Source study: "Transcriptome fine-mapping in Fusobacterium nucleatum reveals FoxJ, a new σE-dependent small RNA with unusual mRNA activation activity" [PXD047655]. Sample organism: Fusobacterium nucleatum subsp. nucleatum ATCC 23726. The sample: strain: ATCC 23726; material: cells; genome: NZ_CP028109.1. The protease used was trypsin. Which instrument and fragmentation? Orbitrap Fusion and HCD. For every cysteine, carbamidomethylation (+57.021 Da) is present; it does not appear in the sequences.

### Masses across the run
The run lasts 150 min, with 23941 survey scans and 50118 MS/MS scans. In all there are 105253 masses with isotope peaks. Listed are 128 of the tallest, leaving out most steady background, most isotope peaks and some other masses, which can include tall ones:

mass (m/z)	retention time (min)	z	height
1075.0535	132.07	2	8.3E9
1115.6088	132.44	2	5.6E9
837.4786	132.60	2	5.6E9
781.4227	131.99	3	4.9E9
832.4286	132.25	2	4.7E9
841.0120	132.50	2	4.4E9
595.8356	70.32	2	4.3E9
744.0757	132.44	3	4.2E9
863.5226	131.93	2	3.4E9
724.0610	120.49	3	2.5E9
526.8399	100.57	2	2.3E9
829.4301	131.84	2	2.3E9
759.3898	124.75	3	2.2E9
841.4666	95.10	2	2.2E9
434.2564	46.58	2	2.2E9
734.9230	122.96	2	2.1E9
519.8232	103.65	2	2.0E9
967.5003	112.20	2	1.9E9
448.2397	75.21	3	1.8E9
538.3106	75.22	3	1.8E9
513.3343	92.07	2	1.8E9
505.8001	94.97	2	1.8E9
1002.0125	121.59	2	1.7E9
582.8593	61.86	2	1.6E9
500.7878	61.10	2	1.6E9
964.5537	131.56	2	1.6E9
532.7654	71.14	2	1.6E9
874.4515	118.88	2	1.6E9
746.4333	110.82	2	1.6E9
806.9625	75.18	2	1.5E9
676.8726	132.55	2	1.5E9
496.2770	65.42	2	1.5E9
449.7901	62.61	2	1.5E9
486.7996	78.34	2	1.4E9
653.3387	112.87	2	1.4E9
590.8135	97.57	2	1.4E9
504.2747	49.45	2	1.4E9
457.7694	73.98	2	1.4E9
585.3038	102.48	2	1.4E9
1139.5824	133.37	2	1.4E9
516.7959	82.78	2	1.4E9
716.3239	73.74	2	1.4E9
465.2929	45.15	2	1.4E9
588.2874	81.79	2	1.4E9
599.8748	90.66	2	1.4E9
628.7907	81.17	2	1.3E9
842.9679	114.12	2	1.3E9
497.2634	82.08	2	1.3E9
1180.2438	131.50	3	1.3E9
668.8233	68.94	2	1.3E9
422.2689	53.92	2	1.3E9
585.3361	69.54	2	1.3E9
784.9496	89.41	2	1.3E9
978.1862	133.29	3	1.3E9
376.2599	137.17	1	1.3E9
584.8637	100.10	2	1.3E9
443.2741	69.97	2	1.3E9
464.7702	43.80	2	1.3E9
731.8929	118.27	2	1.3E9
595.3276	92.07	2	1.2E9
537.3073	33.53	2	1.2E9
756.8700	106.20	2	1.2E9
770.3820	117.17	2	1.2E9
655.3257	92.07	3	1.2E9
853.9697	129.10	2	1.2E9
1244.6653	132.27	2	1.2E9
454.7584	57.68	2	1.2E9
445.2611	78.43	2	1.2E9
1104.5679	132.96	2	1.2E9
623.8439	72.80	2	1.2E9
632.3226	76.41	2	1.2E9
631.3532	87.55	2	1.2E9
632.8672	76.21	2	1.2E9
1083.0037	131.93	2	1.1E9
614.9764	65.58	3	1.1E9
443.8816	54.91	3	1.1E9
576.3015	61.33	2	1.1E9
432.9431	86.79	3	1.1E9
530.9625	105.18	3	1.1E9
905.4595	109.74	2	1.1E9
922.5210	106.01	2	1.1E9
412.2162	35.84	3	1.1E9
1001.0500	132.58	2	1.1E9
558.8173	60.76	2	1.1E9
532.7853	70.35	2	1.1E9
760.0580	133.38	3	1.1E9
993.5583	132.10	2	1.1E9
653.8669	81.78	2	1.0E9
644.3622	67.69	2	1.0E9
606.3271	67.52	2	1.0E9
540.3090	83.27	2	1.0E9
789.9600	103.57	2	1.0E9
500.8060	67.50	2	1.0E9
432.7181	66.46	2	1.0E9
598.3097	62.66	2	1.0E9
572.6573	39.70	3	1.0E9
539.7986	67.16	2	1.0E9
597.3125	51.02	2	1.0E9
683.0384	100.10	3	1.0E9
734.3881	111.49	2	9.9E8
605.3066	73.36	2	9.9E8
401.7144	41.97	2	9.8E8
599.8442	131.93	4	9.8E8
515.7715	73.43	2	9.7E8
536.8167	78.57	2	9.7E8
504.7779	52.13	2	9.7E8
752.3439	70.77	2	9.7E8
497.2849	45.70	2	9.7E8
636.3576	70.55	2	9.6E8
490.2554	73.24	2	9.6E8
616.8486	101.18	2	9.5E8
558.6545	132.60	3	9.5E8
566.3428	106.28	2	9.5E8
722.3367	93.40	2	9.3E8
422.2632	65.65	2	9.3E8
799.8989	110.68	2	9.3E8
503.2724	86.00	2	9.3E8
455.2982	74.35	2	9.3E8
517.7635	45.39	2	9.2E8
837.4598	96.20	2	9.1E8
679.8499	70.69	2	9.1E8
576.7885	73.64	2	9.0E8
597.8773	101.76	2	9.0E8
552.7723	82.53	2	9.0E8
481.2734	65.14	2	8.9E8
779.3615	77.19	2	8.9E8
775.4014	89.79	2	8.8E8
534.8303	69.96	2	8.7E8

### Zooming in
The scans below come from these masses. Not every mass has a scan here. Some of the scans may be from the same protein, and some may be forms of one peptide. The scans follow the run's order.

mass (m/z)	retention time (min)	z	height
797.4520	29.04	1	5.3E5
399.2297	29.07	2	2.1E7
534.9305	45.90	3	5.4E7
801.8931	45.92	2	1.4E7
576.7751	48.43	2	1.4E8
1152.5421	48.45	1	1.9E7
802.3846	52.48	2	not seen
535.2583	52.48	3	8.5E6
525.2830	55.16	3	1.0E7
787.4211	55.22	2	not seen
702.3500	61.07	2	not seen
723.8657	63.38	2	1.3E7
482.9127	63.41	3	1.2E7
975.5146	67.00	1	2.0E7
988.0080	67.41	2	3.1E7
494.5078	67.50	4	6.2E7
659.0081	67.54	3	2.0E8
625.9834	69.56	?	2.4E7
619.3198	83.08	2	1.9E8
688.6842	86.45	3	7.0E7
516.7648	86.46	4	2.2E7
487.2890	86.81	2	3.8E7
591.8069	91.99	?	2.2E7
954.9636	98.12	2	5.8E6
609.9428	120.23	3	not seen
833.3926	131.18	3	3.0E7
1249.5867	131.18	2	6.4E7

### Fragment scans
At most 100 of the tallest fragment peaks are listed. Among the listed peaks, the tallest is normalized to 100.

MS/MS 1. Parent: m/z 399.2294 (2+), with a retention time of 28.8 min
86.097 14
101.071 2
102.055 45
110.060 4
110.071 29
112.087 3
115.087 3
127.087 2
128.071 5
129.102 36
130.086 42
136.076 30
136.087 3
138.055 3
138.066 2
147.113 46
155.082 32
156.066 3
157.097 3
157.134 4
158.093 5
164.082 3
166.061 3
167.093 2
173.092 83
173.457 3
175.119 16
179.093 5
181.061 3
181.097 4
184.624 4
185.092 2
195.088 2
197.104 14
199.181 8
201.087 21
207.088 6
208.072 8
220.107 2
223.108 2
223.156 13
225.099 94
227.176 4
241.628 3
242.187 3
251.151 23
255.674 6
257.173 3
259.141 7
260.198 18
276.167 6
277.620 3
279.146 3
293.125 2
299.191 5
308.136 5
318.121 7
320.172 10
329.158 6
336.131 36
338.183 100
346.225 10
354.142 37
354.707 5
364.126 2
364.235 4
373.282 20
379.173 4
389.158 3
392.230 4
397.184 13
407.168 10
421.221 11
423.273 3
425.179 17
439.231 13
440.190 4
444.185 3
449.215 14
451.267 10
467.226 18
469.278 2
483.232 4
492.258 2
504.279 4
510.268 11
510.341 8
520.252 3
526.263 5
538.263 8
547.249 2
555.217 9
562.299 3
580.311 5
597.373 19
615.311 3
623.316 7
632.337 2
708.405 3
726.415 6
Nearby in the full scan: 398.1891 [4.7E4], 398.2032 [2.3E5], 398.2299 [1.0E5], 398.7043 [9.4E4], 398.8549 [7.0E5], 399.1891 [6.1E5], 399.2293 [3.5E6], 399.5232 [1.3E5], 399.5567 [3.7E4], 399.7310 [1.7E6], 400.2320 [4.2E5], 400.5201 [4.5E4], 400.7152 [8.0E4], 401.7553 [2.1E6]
Candidates, best first:
1) AESHLLK [near certain]
Assigned peaks: int. SHL 338.183; a2 173.092; y1 147.113; Imm-E 102.055; y1-NH3 130.086; int. ESH 354.142; y1-H2O 129.102; int. ESH-H2O 336.131; Imm-H 110.071; b2 201.087; y3 373.282; y5 597.373; y2 260.198; int. ESHL 467.226; b4 425.179; Imm-L/I 86.097; a4 397.184; a5 510.268; b4-H2O 407.168; int. SHL-H2O 320.172; int. SHLL 451.267; y4 510.341; b5 538.263; y6 726.415; y4++ 255.674; y6-H2O++ 354.707; y5++ 299.191; int. HLL 364.235; b5-H2O 520.252; y6-H2O 708.405; y2-H2O 242.187

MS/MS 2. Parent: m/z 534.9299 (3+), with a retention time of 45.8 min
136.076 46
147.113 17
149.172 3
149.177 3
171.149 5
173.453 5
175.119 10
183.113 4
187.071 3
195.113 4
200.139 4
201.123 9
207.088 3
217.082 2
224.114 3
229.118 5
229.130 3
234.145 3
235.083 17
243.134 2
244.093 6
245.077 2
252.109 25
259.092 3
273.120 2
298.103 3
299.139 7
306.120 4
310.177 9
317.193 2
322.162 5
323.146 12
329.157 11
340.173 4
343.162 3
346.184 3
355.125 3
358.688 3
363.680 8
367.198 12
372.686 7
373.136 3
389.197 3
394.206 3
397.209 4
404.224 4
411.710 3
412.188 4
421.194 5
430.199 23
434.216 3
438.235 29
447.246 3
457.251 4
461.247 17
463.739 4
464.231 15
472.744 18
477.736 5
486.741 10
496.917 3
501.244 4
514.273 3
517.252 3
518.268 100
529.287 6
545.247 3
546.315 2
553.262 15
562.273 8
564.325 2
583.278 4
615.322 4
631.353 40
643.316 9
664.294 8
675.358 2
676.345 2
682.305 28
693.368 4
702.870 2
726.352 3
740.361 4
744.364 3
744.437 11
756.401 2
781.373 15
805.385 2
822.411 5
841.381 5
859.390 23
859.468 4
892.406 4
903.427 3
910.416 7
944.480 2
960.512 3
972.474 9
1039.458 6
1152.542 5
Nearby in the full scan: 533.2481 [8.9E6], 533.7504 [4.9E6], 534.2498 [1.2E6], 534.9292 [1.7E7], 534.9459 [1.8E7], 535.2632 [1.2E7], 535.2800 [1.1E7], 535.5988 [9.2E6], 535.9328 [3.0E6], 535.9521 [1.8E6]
Candidates, best first:
1) NHAKLEEVEDAGYK [near certain]
Assigned peaks: Imm-Y 136.076; y4 438.235; y6 682.305; b2 252.109; b2-NH3 235.083; y1 147.113; b8++ 461.247; y5 553.262; y7 781.373; b3 323.146; y3 367.198; y2 310.177; y6-H2O 664.294; y8 910.416; int. DAG 244.093; y9 1039.458; y10 1152.542; b7 822.411; b3-NH3 306.120; y8-H2O 892.406; b10++ 583.278; b6 693.368; a2 224.114; y13+++ 496.917; b7++ 411.710; b9-NH3++ 517.252; b4-NH3 434.216; int. EDAG 373.136; b5 564.325; b5-H2O 546.315; b7-NH3 805.385; b6-H2O 675.358; y12++ 676.345
Looks chimeric with: RGDKGETDLLGGSAAR, 3+, precursor 534.94. Ions: y1 175.119; y3 317.193; b3 329.157; y4 404.224; b4 457.251; b5 514.273; y6 518.268; y7 631.353; b6 643.316; b7 744.364; y8 744.437; b8 859.390; y9 859.468; y10 960.512; b9 972.474

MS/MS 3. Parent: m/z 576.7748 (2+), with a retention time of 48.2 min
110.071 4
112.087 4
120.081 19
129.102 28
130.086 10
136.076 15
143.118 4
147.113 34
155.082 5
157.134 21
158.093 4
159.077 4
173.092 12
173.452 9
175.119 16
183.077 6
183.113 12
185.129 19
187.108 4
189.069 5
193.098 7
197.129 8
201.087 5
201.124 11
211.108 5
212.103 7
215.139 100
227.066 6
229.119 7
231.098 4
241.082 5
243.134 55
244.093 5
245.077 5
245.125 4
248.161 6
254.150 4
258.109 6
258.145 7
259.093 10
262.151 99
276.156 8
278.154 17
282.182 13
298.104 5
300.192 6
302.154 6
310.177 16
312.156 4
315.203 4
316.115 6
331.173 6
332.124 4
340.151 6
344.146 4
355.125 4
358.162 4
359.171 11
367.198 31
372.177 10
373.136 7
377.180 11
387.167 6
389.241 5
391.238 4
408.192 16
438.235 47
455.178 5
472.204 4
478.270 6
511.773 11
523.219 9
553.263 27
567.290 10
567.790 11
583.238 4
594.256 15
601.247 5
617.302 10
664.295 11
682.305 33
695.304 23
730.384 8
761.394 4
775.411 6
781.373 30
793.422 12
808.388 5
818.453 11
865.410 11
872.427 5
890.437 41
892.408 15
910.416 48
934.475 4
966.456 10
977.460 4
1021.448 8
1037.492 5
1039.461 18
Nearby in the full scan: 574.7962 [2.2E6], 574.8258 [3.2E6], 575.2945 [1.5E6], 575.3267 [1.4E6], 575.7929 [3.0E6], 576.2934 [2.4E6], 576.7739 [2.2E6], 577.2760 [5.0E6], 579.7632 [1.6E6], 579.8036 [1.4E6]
Relative to scan 2, the neutral mass is about 450.23 Da lighter. Shared peaks include scan 2's y2, y3, y4, y5, y6, y7, y8 and y9. Shifted by that mass: scan 2's b6 to 243.134 (b2 here), b7 to 372.177 (b3 here).
Candidates, best first:
1) LEEVEDAGYK [near certain]
Assigned peaks: a2 215.139; b2 243.134; y8 910.416; y4 438.235; y1 147.113; y6 682.305; y3 367.198; y7 781.373; y1-H2O 129.102; y5 553.263; y9 1039.461; y2 310.177; Imm-Y 136.076; y8-H2O 892.408; y6-H2O 664.295; y1-NH3 130.086; b3 372.177; y9-H2O 1021.448; int. EDAG 373.136; int. EEV-H2O 340.151; int. EDA 316.115; int. EDA-H2O 298.104; int. DAG 244.093; int. VED 344.146; int. EEV 358.162

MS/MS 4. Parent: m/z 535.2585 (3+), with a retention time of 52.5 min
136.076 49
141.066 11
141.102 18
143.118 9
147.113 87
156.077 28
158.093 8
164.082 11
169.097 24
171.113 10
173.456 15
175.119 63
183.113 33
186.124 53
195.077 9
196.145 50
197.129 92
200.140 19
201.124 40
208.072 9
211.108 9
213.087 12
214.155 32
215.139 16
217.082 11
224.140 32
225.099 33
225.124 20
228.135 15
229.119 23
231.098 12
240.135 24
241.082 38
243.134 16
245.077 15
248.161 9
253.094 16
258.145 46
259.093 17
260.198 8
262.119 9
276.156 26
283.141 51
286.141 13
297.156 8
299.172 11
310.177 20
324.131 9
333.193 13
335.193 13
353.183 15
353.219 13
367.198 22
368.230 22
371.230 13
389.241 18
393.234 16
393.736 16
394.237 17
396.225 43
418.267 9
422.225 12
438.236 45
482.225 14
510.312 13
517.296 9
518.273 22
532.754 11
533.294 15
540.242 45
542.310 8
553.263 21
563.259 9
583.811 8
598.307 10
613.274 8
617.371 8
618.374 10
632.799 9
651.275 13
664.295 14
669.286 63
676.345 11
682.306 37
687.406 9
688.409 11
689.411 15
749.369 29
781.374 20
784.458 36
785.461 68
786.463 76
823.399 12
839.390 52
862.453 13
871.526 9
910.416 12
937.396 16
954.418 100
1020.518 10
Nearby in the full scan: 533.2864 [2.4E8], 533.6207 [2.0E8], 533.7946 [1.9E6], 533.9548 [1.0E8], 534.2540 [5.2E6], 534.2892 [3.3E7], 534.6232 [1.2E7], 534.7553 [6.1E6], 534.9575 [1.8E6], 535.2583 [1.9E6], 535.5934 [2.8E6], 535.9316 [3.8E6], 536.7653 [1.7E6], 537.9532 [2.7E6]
Relative to scan 2, the neutral mass is about 0.99 Da heavier. Shared peaks include scan 2's y2, y3, y4, y5, y6, y7, y8 and y12++. Shifted by that mass: that scan's b2 to 253.094, b3 to 324.131, b7 to 823.399.
Candidates, best first:
1) N(+0.98)HAKLEEVEDAGYK [near certain]
Assigned peaks: y1 147.113; Imm-Y 136.076; y4 438.236; y6 682.306; a2 225.099; y3 367.198; y5 553.263; y2 310.177; y7 781.374; b2 253.094; y6-H2O 664.295; b7 823.399; y8 910.416; y12++ 676.345; b3 324.131; y4-NH3++ 211.108

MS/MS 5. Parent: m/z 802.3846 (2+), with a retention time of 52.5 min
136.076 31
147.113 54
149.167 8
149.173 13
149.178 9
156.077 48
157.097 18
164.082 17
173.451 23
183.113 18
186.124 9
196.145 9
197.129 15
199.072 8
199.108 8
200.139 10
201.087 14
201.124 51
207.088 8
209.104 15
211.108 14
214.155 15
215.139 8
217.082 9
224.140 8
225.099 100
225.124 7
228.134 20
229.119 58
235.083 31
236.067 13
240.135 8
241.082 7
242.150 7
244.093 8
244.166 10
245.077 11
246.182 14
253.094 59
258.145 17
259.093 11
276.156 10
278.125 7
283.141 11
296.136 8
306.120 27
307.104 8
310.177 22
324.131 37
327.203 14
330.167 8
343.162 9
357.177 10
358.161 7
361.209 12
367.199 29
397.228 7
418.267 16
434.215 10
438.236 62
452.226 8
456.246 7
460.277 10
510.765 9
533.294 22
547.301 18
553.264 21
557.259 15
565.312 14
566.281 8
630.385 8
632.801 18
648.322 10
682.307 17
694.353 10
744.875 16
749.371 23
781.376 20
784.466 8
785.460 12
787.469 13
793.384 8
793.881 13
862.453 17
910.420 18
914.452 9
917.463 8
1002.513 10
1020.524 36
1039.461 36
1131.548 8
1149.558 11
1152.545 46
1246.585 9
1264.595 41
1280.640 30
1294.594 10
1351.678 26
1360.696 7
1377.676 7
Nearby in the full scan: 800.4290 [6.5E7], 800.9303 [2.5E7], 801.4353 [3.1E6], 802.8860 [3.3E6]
The same neutral mass as scan 4, in a different charge state and at about the same time. Recurring here: that scan's y1, y2, y3, y4, y5, y6, y7 and y8.
Candidates, best first:
1) N(+0.98)HAKLEEVEDAGYK [near certain]
Assigned peaks: a2 225.099; y4 438.236; b2 253.094; int. EV 229.119; y1 147.113; int. EV-CO 201.124; y10 1152.545; b3 324.131; y9 1039.461; b2-H2O 235.083; Imm-Y 136.076; y11 1280.640; y3 367.199; b3-H2O 306.120; y12 1351.678; y2 310.177; y5 553.264; y7 781.376; y8 910.420; b5-H2O 547.301; y6 682.307; y13++ 744.875; int. HA 209.104; int. EV-H2O 211.108; b5 565.312; b2-NH3 236.067; prec-H2O++ iso1 793.881; int. ED 245.077; int. EE 259.093; int. AK 200.139; b6 694.353; b12 1294.594; b4-H2O 434.215; int. ED-CO 217.082; b3-NH3 307.104; prec-H2O++ 793.384; b4 452.226; a3 296.136; int. DAG 244.093; int. EEV 358.161; int. EE-H2O 241.082

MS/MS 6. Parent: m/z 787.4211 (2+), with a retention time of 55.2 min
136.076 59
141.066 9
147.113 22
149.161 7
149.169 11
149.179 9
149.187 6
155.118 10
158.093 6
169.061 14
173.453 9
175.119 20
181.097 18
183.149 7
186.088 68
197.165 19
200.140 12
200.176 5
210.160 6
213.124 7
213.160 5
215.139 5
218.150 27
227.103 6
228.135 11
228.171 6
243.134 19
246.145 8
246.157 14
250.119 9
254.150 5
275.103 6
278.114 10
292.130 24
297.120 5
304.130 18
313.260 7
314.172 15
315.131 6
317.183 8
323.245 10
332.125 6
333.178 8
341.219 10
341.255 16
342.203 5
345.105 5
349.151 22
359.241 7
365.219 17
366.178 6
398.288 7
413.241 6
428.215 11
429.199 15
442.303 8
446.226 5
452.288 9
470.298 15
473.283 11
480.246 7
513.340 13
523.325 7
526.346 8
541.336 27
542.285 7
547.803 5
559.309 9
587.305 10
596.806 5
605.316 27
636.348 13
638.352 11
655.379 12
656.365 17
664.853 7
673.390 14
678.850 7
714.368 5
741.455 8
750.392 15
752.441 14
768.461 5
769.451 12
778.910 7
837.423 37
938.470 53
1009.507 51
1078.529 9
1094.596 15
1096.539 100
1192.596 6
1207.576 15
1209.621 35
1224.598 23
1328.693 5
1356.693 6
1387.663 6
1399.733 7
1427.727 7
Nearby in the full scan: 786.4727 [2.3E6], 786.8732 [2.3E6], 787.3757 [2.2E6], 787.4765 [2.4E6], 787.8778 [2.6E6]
Candidates, best first:
1) KLRQPELNDDFAK [near certain]
Assigned peaks: b10 1209.621; b10++ 605.316; y2 218.150; y1 147.113; y3 365.219; b9 1094.596; b6 752.441; y2-H2O 200.140; b4 526.346; prec-NH3++ 778.910; a12 1399.733; b3 398.288; b11++ 678.850; y4 480.246; b12 1427.727; b11 1356.693; b10-NH3 1192.596; b12++ 714.368; b10-NH3++ 596.806; b9++ 547.803; a11 1328.693
Looks chimeric with: ANYQSATSNYNIAR, 2+, precursor 786.87. Ions: y1 175.119; b2 186.088; y2 246.157; b3 349.151; y3 359.241; y4 473.283; y5 636.348; y6 750.392; y7 837.423; y8 938.470; y9 1009.507; y10 1096.539; y11 1224.598; y12 1387.663

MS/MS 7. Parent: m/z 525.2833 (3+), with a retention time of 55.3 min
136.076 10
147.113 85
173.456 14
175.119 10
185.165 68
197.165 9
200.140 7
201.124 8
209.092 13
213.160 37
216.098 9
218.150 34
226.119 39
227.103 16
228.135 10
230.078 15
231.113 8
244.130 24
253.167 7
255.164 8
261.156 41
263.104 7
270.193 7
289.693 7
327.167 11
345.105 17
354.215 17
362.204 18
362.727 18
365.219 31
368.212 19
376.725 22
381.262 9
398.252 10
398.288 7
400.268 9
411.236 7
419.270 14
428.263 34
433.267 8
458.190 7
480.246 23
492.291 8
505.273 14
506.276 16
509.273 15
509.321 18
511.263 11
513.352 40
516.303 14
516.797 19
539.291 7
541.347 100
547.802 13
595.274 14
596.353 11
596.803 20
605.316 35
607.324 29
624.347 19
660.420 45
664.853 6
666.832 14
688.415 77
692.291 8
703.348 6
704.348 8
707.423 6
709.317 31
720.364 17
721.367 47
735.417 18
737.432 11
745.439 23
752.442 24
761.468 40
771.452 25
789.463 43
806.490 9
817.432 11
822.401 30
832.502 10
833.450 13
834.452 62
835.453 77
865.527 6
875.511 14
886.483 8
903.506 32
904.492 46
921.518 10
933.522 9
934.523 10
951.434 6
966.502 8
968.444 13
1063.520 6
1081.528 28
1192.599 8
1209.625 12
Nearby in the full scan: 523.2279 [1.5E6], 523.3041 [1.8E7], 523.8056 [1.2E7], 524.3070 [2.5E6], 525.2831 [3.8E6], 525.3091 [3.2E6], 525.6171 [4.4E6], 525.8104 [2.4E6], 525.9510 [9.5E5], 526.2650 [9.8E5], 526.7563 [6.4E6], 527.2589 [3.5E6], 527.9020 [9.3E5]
Same neutral mass as scan 6, in a different charge state and at about the same time. The peaks in common include that scan's b6, b9++, b10, b10++, y1, y2, y3 and y4.
Candidates, best first:
1) KLRQPELNDDFAK [near certain]
Assigned peaks: y1 147.113; b10++ 605.316; y2 218.150; y3 365.219; y6 709.317; y7 822.401; b6 752.442; y4 480.246; b6++ 376.725; b10-NH3++ 596.803; b6-NH3++ 368.212; b4-NH3 509.321; b6-NH3 735.417; int. NDD 345.105; y5 595.274; y11++ 666.832; b9++ 547.802; b10 1209.625; int. RQPE 511.263; int. LRQ 398.252; b3-NH3 381.262; b7++ 433.267; b4-NH3++ 255.164; y2-NH3 201.124; y6-NH3 692.291; b10-NH3 1192.599; b3 398.288; int. LNDD 458.190; y2-H2O 200.140; b9-NH3++ 539.291; b7 865.527
Looks chimeric with: RASLIFTNK, 2+, precursor 525.31. Ions: y2 261.156; y3 362.204; b4 428.263; y4 509.273; b5 541.347; b6 688.415; b7 789.463; b8 903.506

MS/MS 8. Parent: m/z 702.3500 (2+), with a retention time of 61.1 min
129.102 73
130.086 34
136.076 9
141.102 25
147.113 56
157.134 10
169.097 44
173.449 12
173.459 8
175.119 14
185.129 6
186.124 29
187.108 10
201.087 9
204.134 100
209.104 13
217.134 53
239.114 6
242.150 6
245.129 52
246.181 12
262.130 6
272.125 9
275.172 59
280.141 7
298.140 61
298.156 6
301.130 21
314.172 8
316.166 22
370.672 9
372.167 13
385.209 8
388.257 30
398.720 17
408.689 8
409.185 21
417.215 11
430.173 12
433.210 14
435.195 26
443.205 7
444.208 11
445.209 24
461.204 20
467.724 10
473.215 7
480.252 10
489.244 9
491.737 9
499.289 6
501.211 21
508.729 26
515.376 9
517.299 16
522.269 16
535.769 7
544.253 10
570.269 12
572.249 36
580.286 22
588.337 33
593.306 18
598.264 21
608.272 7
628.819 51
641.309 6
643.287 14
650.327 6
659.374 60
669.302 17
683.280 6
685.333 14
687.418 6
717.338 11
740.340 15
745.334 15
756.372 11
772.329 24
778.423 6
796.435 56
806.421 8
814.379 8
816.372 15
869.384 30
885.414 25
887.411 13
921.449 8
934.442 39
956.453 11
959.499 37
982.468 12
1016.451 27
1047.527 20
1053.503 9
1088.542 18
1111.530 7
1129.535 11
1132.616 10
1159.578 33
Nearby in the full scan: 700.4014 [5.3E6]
Candidates, best first:
1) FPAEYHAAELAGK [near certain]
Assigned peaks: y2 204.134; y1-H2O 129.102; int. PAE 298.140; y7 659.374; y3 275.172; y1 147.113; y8 796.435; a2 217.134; b2 245.129; y12++ 628.819; int. PA 169.097; y9 959.499; y1-NH3 130.086; y11 1159.578; y6 588.337; y4 388.257; y2-H2O 186.124; b9 1016.451; b9++ 508.729; int. PA-CO 141.102; b4 445.209; b3 316.166; int. AEYH 501.211; int. HAAE 409.185; int. PAEYH 598.264; int. YH 301.130; int. PAEY 461.204; y10 1088.542; int. PAEYHA 669.302; y8++ 398.720; y5 517.299; b6 745.334; b7 816.372; b8 887.411; int. YHA 372.167; int. HA 209.104; int. EYH 430.173; b10 1129.535; a6 717.338; b8++ 444.208; a4 417.215; int. LA-CO 157.134; y9++ 480.252; y2-NH3 187.108; Imm-Y 136.076; int. AE 201.087; int. AAE 272.125; int. AAEL 385.209; b7++ 408.689; int. AEL 314.172; y10-H2O++ 535.769; b10-H2O 1111.530; b5 608.272; int. YHAA 443.205; int. HAA 280.141; b3-H2O 298.156; y5-H2O 499.289; y8-H2O 778.423; int. LA 185.129; int. LAG 242.150

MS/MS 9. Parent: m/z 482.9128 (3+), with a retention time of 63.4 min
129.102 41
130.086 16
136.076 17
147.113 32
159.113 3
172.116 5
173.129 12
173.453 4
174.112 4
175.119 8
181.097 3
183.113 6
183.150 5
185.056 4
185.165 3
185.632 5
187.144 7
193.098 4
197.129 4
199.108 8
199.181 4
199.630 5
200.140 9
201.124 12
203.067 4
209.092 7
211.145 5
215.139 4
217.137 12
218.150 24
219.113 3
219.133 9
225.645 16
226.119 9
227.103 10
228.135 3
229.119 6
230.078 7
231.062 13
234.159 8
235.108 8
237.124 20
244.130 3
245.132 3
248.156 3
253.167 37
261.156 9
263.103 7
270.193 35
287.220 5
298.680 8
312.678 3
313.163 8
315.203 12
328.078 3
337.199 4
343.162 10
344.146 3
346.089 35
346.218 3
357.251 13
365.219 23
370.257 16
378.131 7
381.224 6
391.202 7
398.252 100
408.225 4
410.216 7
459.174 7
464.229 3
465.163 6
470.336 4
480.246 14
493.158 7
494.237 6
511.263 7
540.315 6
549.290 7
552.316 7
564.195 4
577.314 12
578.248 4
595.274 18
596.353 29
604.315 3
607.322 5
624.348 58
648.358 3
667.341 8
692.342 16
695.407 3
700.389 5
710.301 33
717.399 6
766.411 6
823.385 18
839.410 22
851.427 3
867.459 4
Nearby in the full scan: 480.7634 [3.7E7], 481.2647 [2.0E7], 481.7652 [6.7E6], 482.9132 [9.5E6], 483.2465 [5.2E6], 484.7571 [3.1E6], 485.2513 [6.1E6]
Against scan 6, the neutral mass is about 127.11 Da lighter. Shared peaks include scan 6's y1, y2, y3 and y4.
Candidates, best first:
1) LRQPELN(+0.98)DDFAK [near certain]
Assigned peaks: b3 398.252; b5 624.348; y1-H2O 129.102; b2-NH3 253.167; int. N(+0.98)DD 346.089; b2 270.193; y6 710.301; y1 147.113; a5 596.353; y2 218.150; y3 365.219; y5 595.274; y7 823.385; y1-NH3 130.086; a3 370.257; y4 480.246; int. N(+0.98)D 231.062; y2-NH3 201.124; int. PE 227.103; y2-H2O 200.140; int. QP 226.119; int. DF-CO 235.108; int. PE-CO 199.108; int. DDF 378.131; int. RQPE 511.263; int. DF 263.103; int. PE-H2O 209.092; int. LN(+0.98)DD 459.174; int. N(+0.98)DDF 493.158; y3++ 183.113; b3-NH3 381.224; int. LN(+0.98) 229.119; b5-NH3 607.322; b3++ 199.630; y5-NH3 578.248; int. N(+0.98)D-CO 203.067; int. LN(+0.98)D 344.146; b4++ 248.156; b5++ 312.678; int. FA 219.113

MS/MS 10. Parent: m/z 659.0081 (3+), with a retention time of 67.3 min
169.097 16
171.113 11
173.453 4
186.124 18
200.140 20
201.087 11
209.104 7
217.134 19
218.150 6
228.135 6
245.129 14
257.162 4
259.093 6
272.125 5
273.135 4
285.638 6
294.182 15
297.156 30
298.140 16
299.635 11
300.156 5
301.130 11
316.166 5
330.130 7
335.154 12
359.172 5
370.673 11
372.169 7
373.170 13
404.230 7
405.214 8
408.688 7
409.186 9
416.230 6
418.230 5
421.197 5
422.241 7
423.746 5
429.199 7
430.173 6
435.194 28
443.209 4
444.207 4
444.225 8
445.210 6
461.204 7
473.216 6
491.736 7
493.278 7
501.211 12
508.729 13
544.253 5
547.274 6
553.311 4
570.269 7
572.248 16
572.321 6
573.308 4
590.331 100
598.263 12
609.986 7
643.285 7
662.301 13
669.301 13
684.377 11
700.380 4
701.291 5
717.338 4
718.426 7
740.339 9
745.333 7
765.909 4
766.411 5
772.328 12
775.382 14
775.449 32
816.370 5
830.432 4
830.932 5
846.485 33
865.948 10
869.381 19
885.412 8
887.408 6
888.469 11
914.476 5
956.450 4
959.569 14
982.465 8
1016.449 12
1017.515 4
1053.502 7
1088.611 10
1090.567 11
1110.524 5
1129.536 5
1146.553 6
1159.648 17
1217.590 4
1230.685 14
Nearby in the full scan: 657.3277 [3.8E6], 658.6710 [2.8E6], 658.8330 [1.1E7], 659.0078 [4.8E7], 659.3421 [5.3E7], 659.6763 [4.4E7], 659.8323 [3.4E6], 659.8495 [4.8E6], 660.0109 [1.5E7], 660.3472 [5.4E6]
Relative to scan 8, this peptide measures about 571.32 Da heavier. The peaks in common include that scan's b6, b7, b7++, b8, b8++, b9, b9++ and b10. Shifted by that mass: that scan's y1 to 718.426 (y6 here), y2 to 775.449 (y7 here), y3 to 846.485 (y8 here), y4 to 959.569 (y9 here), y5 to 1088.611 (y10 here).
Candidates, best first:
1) FPAEYHAAELAGKPAQFK [near certain]
Assigned peaks: y5 590.331; y8 846.485; y7 775.449; int. PAQ 297.156; a2 217.134; int. GK 186.124; y11 1159.648; int. PA 169.097; int. PAE 298.140; y2 294.182; y12 1230.685; y9 959.569; b2 245.129; b6++ 373.170; b9++ 508.729; int. PAEYHA 669.301; b9 1016.449; int. AEYH 501.211; int. PAEYH 598.263; int. YH 301.130; int. AE 201.087; y13++ 684.377; y16++ 865.948; y10 1088.611; int. HAAE 409.186; y3-NH3 405.214; int. PAQF 444.225; int. HA 209.104; b7++ 408.688; y3-H2O 404.230; b6 745.333; y4 493.278; int. YHA 372.169; y3 422.241; y17+++ 609.986; y6 718.426; int. PAEY 461.204; int. EYH 430.173; b4 445.210; b8 887.408; int. AAE 272.125; y8++ 423.746; b7 816.370; y15++ iso1 830.932; b3 316.166; b10 1129.536; y17++ 914.476; y14++ iso1 766.411; b8++ 444.207; y14++ 765.909; y5-NH3 573.308; y15++ 830.432; int. YH-CO 273.135; a6 717.338; int. AGK 257.162
Looks chimeric with: VAEEIIDEAEAK, 2+, precursor 658.83. Ions: b2 171.113; y2 218.150; b3 300.156; y4 418.230; b4 429.199; y5 547.274; y6 662.301; y7 775.382; y8 888.469; y9 1017.515; y10 1146.553; y11 1217.590

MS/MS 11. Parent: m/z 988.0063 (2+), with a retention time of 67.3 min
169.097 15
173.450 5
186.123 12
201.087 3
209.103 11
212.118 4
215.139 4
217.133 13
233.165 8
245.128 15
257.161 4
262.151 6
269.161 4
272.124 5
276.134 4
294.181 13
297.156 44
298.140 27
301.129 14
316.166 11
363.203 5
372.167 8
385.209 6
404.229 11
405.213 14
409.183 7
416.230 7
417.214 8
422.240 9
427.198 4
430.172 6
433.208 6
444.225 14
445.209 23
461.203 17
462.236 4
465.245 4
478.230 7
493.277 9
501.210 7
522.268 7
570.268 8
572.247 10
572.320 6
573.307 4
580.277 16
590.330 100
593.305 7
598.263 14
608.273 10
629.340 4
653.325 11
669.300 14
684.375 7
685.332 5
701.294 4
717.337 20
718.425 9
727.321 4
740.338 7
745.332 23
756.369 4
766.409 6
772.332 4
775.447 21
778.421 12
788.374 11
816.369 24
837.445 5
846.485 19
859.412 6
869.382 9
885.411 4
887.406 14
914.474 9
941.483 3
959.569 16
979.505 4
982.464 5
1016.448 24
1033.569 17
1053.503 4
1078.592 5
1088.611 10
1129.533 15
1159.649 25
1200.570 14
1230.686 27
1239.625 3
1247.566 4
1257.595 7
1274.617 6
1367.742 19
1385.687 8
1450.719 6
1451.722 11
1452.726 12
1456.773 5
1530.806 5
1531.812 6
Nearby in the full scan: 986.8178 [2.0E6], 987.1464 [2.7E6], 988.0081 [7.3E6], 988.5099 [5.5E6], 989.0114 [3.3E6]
Same neutral mass as scan 10, in a different charge state and at about the same time. The peaks in common include that scan's y7, y8, y9, y10, y11, y12, y13++ and y17++.
Candidates, best first:
1) FPAEYHAAELAGKPAQFK [near certain]
Assigned peaks: y5 590.330; int. PAQ 297.156; int. PAE 298.140; y12 1230.686; y11 1159.649; b7 816.369; b9 1016.448; b6 745.332; b4 445.209; y7 775.447; a6 717.337; y13 1367.742; y8 846.485; int. PAEY 461.203; y9 959.569; a5 580.277; b10 1129.533; b2 245.128; int. PA 169.097; int. PAEYHA 669.300; b8 887.406; int. YH 301.129; b11 1200.570; y3-NH3 405.213; int. PAEYH 598.263; int. PAQF 444.225; y2 294.181; a2 217.133; int. GK 186.123; a7 788.374; int. HA 209.103; b3 316.166; y3-H2O 404.229; y10 1088.611; b5 608.273; y17++ 914.474; y3 422.240; y4 493.277; y6 718.425; b13 1385.687; a4 417.214; int. YHA 372.167; int. HAAE 409.183; int. AEYH 501.210; b12 1257.595; y13++ 684.375; y14 iso1 1531.812; int. EYH 430.172; int. AAEL 385.209; a8 859.412; y14 1530.806; int. AAE 272.124; int. AGK 257.161; b4-H2O 427.198; y5-NH3 573.307; b6-H2O 727.321; int. QF 276.134; int. AE 201.087

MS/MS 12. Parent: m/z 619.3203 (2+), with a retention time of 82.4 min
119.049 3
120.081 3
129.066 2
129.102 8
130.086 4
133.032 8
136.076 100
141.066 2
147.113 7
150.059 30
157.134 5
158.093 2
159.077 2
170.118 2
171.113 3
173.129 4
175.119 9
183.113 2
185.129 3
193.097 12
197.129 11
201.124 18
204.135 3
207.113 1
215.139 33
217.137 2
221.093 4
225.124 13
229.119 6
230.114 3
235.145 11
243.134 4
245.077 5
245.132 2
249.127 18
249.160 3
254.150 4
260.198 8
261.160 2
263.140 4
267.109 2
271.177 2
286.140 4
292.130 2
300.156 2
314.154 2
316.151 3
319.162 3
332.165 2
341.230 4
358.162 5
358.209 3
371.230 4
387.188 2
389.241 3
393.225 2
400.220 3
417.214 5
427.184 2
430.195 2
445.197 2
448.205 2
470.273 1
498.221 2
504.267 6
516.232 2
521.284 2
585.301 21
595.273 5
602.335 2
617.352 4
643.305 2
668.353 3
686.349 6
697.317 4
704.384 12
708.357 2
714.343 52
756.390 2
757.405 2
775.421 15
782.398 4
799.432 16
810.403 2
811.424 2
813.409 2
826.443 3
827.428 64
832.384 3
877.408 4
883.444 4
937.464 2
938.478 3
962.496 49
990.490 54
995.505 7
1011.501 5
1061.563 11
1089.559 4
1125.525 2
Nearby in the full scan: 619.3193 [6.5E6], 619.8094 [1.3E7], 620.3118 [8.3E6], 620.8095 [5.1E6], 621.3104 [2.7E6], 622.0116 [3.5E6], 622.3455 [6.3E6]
Candidates, best first:
1) ELGYASLDELK [near certain]
Assigned peaks: Imm-Y 136.076; a2 215.139; y7 775.421; b2-H2O 225.124; y6 704.384; y1-H2O 129.102; y2 260.198; y9 995.505; y1 147.113; y4 504.267; int. LDE 358.162; y5 617.352; y3-H2O 371.230; y1-NH3 130.086; b2 243.134; y3 389.241; int. SLD 316.151; y8 938.478; int. SLDE 445.197; int. ASLD 387.188; b3 300.156; y7-H2O 757.405; int. GYA 292.130

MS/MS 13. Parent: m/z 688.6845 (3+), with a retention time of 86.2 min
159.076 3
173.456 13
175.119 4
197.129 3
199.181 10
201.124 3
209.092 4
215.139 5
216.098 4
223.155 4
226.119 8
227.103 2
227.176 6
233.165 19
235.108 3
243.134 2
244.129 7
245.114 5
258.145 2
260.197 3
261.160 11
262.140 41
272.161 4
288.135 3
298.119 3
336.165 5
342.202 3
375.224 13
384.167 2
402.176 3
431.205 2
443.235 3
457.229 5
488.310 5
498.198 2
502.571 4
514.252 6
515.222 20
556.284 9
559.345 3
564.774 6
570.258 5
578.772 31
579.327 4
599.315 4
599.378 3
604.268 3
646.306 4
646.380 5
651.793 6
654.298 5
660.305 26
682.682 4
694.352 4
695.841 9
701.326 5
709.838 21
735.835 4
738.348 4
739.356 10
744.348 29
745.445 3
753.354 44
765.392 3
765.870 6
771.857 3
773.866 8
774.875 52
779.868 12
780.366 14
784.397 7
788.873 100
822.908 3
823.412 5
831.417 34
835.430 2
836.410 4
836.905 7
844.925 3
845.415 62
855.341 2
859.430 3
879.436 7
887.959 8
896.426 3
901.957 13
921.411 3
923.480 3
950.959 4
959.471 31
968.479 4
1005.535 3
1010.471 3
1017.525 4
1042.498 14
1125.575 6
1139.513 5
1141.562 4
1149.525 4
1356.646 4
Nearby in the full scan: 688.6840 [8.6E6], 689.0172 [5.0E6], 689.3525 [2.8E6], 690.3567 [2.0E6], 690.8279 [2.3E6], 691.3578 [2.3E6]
Candidates, best first:
1) RENDRIENEYVSALLDK [near certain]
Assigned peaks: b13++ 788.873; b14++ 845.415; b12++ 753.354; y2 262.140; b9++ 578.772; b16++ 959.471; b12-H2O++ 744.348; b10++ 660.305; b11++ 709.838; b4 515.222; b13-NH3++ 780.366; y3 375.224; b15++ 901.957; b13-H2O++ 779.868; int. LL-CO 199.181; y2-H2O 244.129; b14-NH3++ 836.905; b8++ 514.252; int. LL 227.176; b10-NH3++ 651.793; y6 646.380; y2-NH3 245.114; b5++ 336.165; b9-NH3++ 570.258; y4 488.310; b7++ 457.229; b9-NH3 1139.513; b11-NH3++ 701.326; int. IE-CO 215.139; b5-NH3 654.298; prec-H2O+++ 682.682; b16-NH3++ 950.959; b14-H2O++ 836.410; int. SAL 272.161; y5 559.345; b7-NH3 896.426; y7 745.445; int. SA 159.076; int. LLD 342.202; b8-NH3 1010.471; int. IE 243.134; b4-NH3 498.198; int. VSA 258.145

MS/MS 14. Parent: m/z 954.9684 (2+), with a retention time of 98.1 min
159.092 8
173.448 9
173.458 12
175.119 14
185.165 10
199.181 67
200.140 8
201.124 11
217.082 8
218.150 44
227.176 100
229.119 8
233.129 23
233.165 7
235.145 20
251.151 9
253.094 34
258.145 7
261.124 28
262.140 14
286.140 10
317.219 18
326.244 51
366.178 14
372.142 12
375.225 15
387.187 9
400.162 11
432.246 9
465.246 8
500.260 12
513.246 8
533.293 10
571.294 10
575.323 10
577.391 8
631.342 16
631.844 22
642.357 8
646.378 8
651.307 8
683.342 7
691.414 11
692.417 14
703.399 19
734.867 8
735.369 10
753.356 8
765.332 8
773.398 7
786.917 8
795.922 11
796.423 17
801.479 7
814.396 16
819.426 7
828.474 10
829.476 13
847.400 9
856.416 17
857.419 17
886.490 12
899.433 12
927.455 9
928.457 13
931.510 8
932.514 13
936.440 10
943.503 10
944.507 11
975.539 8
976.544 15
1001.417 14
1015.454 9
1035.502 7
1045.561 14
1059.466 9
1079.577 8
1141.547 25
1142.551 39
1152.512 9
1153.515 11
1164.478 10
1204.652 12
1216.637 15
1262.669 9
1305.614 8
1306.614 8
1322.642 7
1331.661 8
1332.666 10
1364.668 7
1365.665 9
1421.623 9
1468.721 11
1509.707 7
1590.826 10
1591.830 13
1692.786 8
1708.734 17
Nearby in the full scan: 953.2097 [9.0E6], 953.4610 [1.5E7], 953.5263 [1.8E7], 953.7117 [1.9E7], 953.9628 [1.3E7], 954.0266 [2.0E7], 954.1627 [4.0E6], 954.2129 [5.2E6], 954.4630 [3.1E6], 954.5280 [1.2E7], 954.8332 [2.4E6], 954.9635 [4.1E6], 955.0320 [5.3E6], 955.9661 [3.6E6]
Candidates, best first:
1) EN(+0.98)DRIENEYVSALLDK [long shot]
2) ENDRIEN(+0.98)EYVSALLDK [long shot]
Positional isomers that this scan does not fully resolve.
Assigned peaks for the first candidate: y3 375.225; b8 1001.417; y2 262.140; b9 1164.478; b12 1421.623; y6 646.378; a2 217.082

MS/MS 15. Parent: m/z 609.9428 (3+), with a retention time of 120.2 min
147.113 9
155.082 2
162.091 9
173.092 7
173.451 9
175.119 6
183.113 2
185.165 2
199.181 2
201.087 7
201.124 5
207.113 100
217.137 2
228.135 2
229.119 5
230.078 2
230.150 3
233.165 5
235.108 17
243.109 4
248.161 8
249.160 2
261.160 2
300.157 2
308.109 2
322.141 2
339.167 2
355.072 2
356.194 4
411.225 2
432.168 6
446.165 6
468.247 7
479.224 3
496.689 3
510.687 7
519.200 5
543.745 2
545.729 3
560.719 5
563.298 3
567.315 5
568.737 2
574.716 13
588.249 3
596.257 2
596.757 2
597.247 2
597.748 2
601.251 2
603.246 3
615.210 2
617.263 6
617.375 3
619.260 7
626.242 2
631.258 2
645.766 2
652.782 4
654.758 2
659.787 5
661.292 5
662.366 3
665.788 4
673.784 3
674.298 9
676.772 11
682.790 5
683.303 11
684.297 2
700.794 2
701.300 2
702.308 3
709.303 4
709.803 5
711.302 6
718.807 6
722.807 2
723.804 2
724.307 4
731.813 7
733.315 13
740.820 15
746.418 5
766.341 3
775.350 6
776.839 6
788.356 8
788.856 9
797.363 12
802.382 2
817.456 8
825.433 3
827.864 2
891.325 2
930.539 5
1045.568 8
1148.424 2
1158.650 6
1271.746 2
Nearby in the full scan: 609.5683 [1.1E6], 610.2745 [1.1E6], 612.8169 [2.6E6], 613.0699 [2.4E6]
Candidates, best first:
1) SFIDNFEEQLVGYTK + a calcium ion in place of two protons (+37.947 Da) (site open) [very likely]
Assigned peaks: a2 207.113; b2 235.108; y12++ 740.820; y13++ 797.363; y11++ 683.303; y1 147.113; y11-H2O++ 674.298; y13-H2O++ iso1 788.856; y13-H2O++ 788.356; y2 248.161; y4 468.247; y12-H2O++ 731.813; y5 567.315; int. FI-CO 233.165; int. ID 229.119; int. ID-CO 201.124; y2-H2O 230.150; b9 1148.424; y9-H2O++ 543.745; y3 411.225; int. DN 230.078; int. FI 261.160; b7 891.325; int. GYT 322.141

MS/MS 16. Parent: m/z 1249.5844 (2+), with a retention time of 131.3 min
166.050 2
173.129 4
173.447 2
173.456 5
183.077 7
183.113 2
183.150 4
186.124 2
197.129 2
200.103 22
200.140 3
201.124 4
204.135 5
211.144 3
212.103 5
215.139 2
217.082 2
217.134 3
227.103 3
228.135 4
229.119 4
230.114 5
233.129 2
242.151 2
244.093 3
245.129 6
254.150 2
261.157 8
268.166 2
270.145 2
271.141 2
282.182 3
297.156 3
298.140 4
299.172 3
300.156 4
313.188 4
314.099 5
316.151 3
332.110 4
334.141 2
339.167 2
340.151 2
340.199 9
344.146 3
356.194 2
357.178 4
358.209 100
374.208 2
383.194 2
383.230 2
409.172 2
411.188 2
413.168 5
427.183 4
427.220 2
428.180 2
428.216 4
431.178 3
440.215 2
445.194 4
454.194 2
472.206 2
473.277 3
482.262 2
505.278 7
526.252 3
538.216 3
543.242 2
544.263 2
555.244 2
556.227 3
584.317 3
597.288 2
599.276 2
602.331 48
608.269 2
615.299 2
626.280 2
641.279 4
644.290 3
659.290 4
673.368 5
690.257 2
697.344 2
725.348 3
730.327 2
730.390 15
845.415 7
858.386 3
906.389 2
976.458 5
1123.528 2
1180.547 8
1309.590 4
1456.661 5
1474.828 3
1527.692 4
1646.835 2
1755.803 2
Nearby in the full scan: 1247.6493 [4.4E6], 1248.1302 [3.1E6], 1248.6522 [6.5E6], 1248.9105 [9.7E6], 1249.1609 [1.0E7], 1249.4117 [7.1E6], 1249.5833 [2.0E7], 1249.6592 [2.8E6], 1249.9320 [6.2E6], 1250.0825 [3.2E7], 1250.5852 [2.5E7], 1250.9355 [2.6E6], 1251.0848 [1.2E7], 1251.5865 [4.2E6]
Candidates, best first:
1) AQLDDTVDLAFEGFMDGAPFPGGK [near certain]
Assigned peaks: y4 358.209; y6 602.331; b2 200.103; y8 730.390; y4-H2O 340.199; y12 1180.547; y3 261.157; b2-NH3 183.077; y5 505.278; y9 845.415; int. PF 245.129; y2 204.135; y7 673.368; int. DDT-H2O 314.099; y14 1456.661; int. PGG 212.103; y10 976.458; b3 313.188; b4 428.216; int. DDT 332.110; int. TV 201.124; int. LDDT 445.194; int. LD 229.119; int. QLD 357.178; y15 1527.692; int. DLA 300.156; int. TV-CO 173.129; y13 1309.590; int. DTV-H2O 298.140; int. LDD 344.146; int. PF-CO 217.134; b6 644.290; int. DTV 316.151; int. DDTV 431.178; b7-H2O 725.348; b8 858.386; int. DGA 244.093; b6-H2O 626.280; int. FEG 334.141; int. QLDD 472.206; int. TV-H2O 183.113; int. DT 217.082; y2-H2O 186.124; y17 1755.803; b5 543.242; y11 1123.528; int. QL 242.151; b4-NH3 411.188

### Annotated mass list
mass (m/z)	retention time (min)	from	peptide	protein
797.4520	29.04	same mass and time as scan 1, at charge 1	AESHLLK	tig
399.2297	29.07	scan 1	AESHLLK	tig
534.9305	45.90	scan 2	NHAKLEEVEDAGYK	tig
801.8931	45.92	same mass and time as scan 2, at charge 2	NHAKLEEVEDAGYK	tig
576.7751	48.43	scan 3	LEEVEDAGYK	tig
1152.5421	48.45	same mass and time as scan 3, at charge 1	LEEVEDAGYK	tig
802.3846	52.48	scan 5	N(+0.98)HAKLEEVEDAGYK	tig
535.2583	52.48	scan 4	N(+0.98)HAKLEEVEDAGYK	tig
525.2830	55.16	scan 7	KLRQPELNDDFAK	tig
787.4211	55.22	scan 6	KLRQPELNDDFAK	tig
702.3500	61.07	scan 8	FPAEYHAAELAGK	tig
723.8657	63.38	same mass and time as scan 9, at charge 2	LRQPELN(+0.98)DDFAK	tig
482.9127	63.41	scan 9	LRQPELN(+0.98)DDFAK	tig
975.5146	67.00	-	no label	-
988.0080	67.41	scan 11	FPAEYHAAELAGKPAQFK	tig
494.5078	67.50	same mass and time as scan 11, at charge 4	FPAEYHAAELAGKPAQFK	tig
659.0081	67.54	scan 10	FPAEYHAAELAGKPAQFK	tig
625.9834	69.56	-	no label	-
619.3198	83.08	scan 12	ELGYASLDELK	tig
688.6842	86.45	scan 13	RENDRIENEYVSALLDK	tig
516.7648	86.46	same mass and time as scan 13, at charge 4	RENDRIENEYVSALLDK	tig
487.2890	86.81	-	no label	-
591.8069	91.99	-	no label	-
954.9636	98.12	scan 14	EN(+0.98)DRIENEYVSALLDK (only a guess)	tig, if the peptide is right
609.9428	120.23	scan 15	SFIDNFEEQLVGYTK plus a calcium ion in place of two protons (+37.947 Da), site not determined	tig
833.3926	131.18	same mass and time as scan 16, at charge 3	AQLDDTVDLAFEGFMDGAPFPGGK	tig
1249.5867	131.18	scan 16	AQLDDTVDLAFEGFMDGAPFPGGK	tig

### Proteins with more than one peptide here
- Scans 1, 2, 3, 4, 5, 6, 7, 8, 9, 10, 11, 12, 13, 15 and 16: 11 peptides of Trigger factor (tig, Q8R5Z2). These scans cover residues 145-189, 194-208, 218-235, 243-266 and 276-292 of its 429 residues. Scan 14 may belong here too.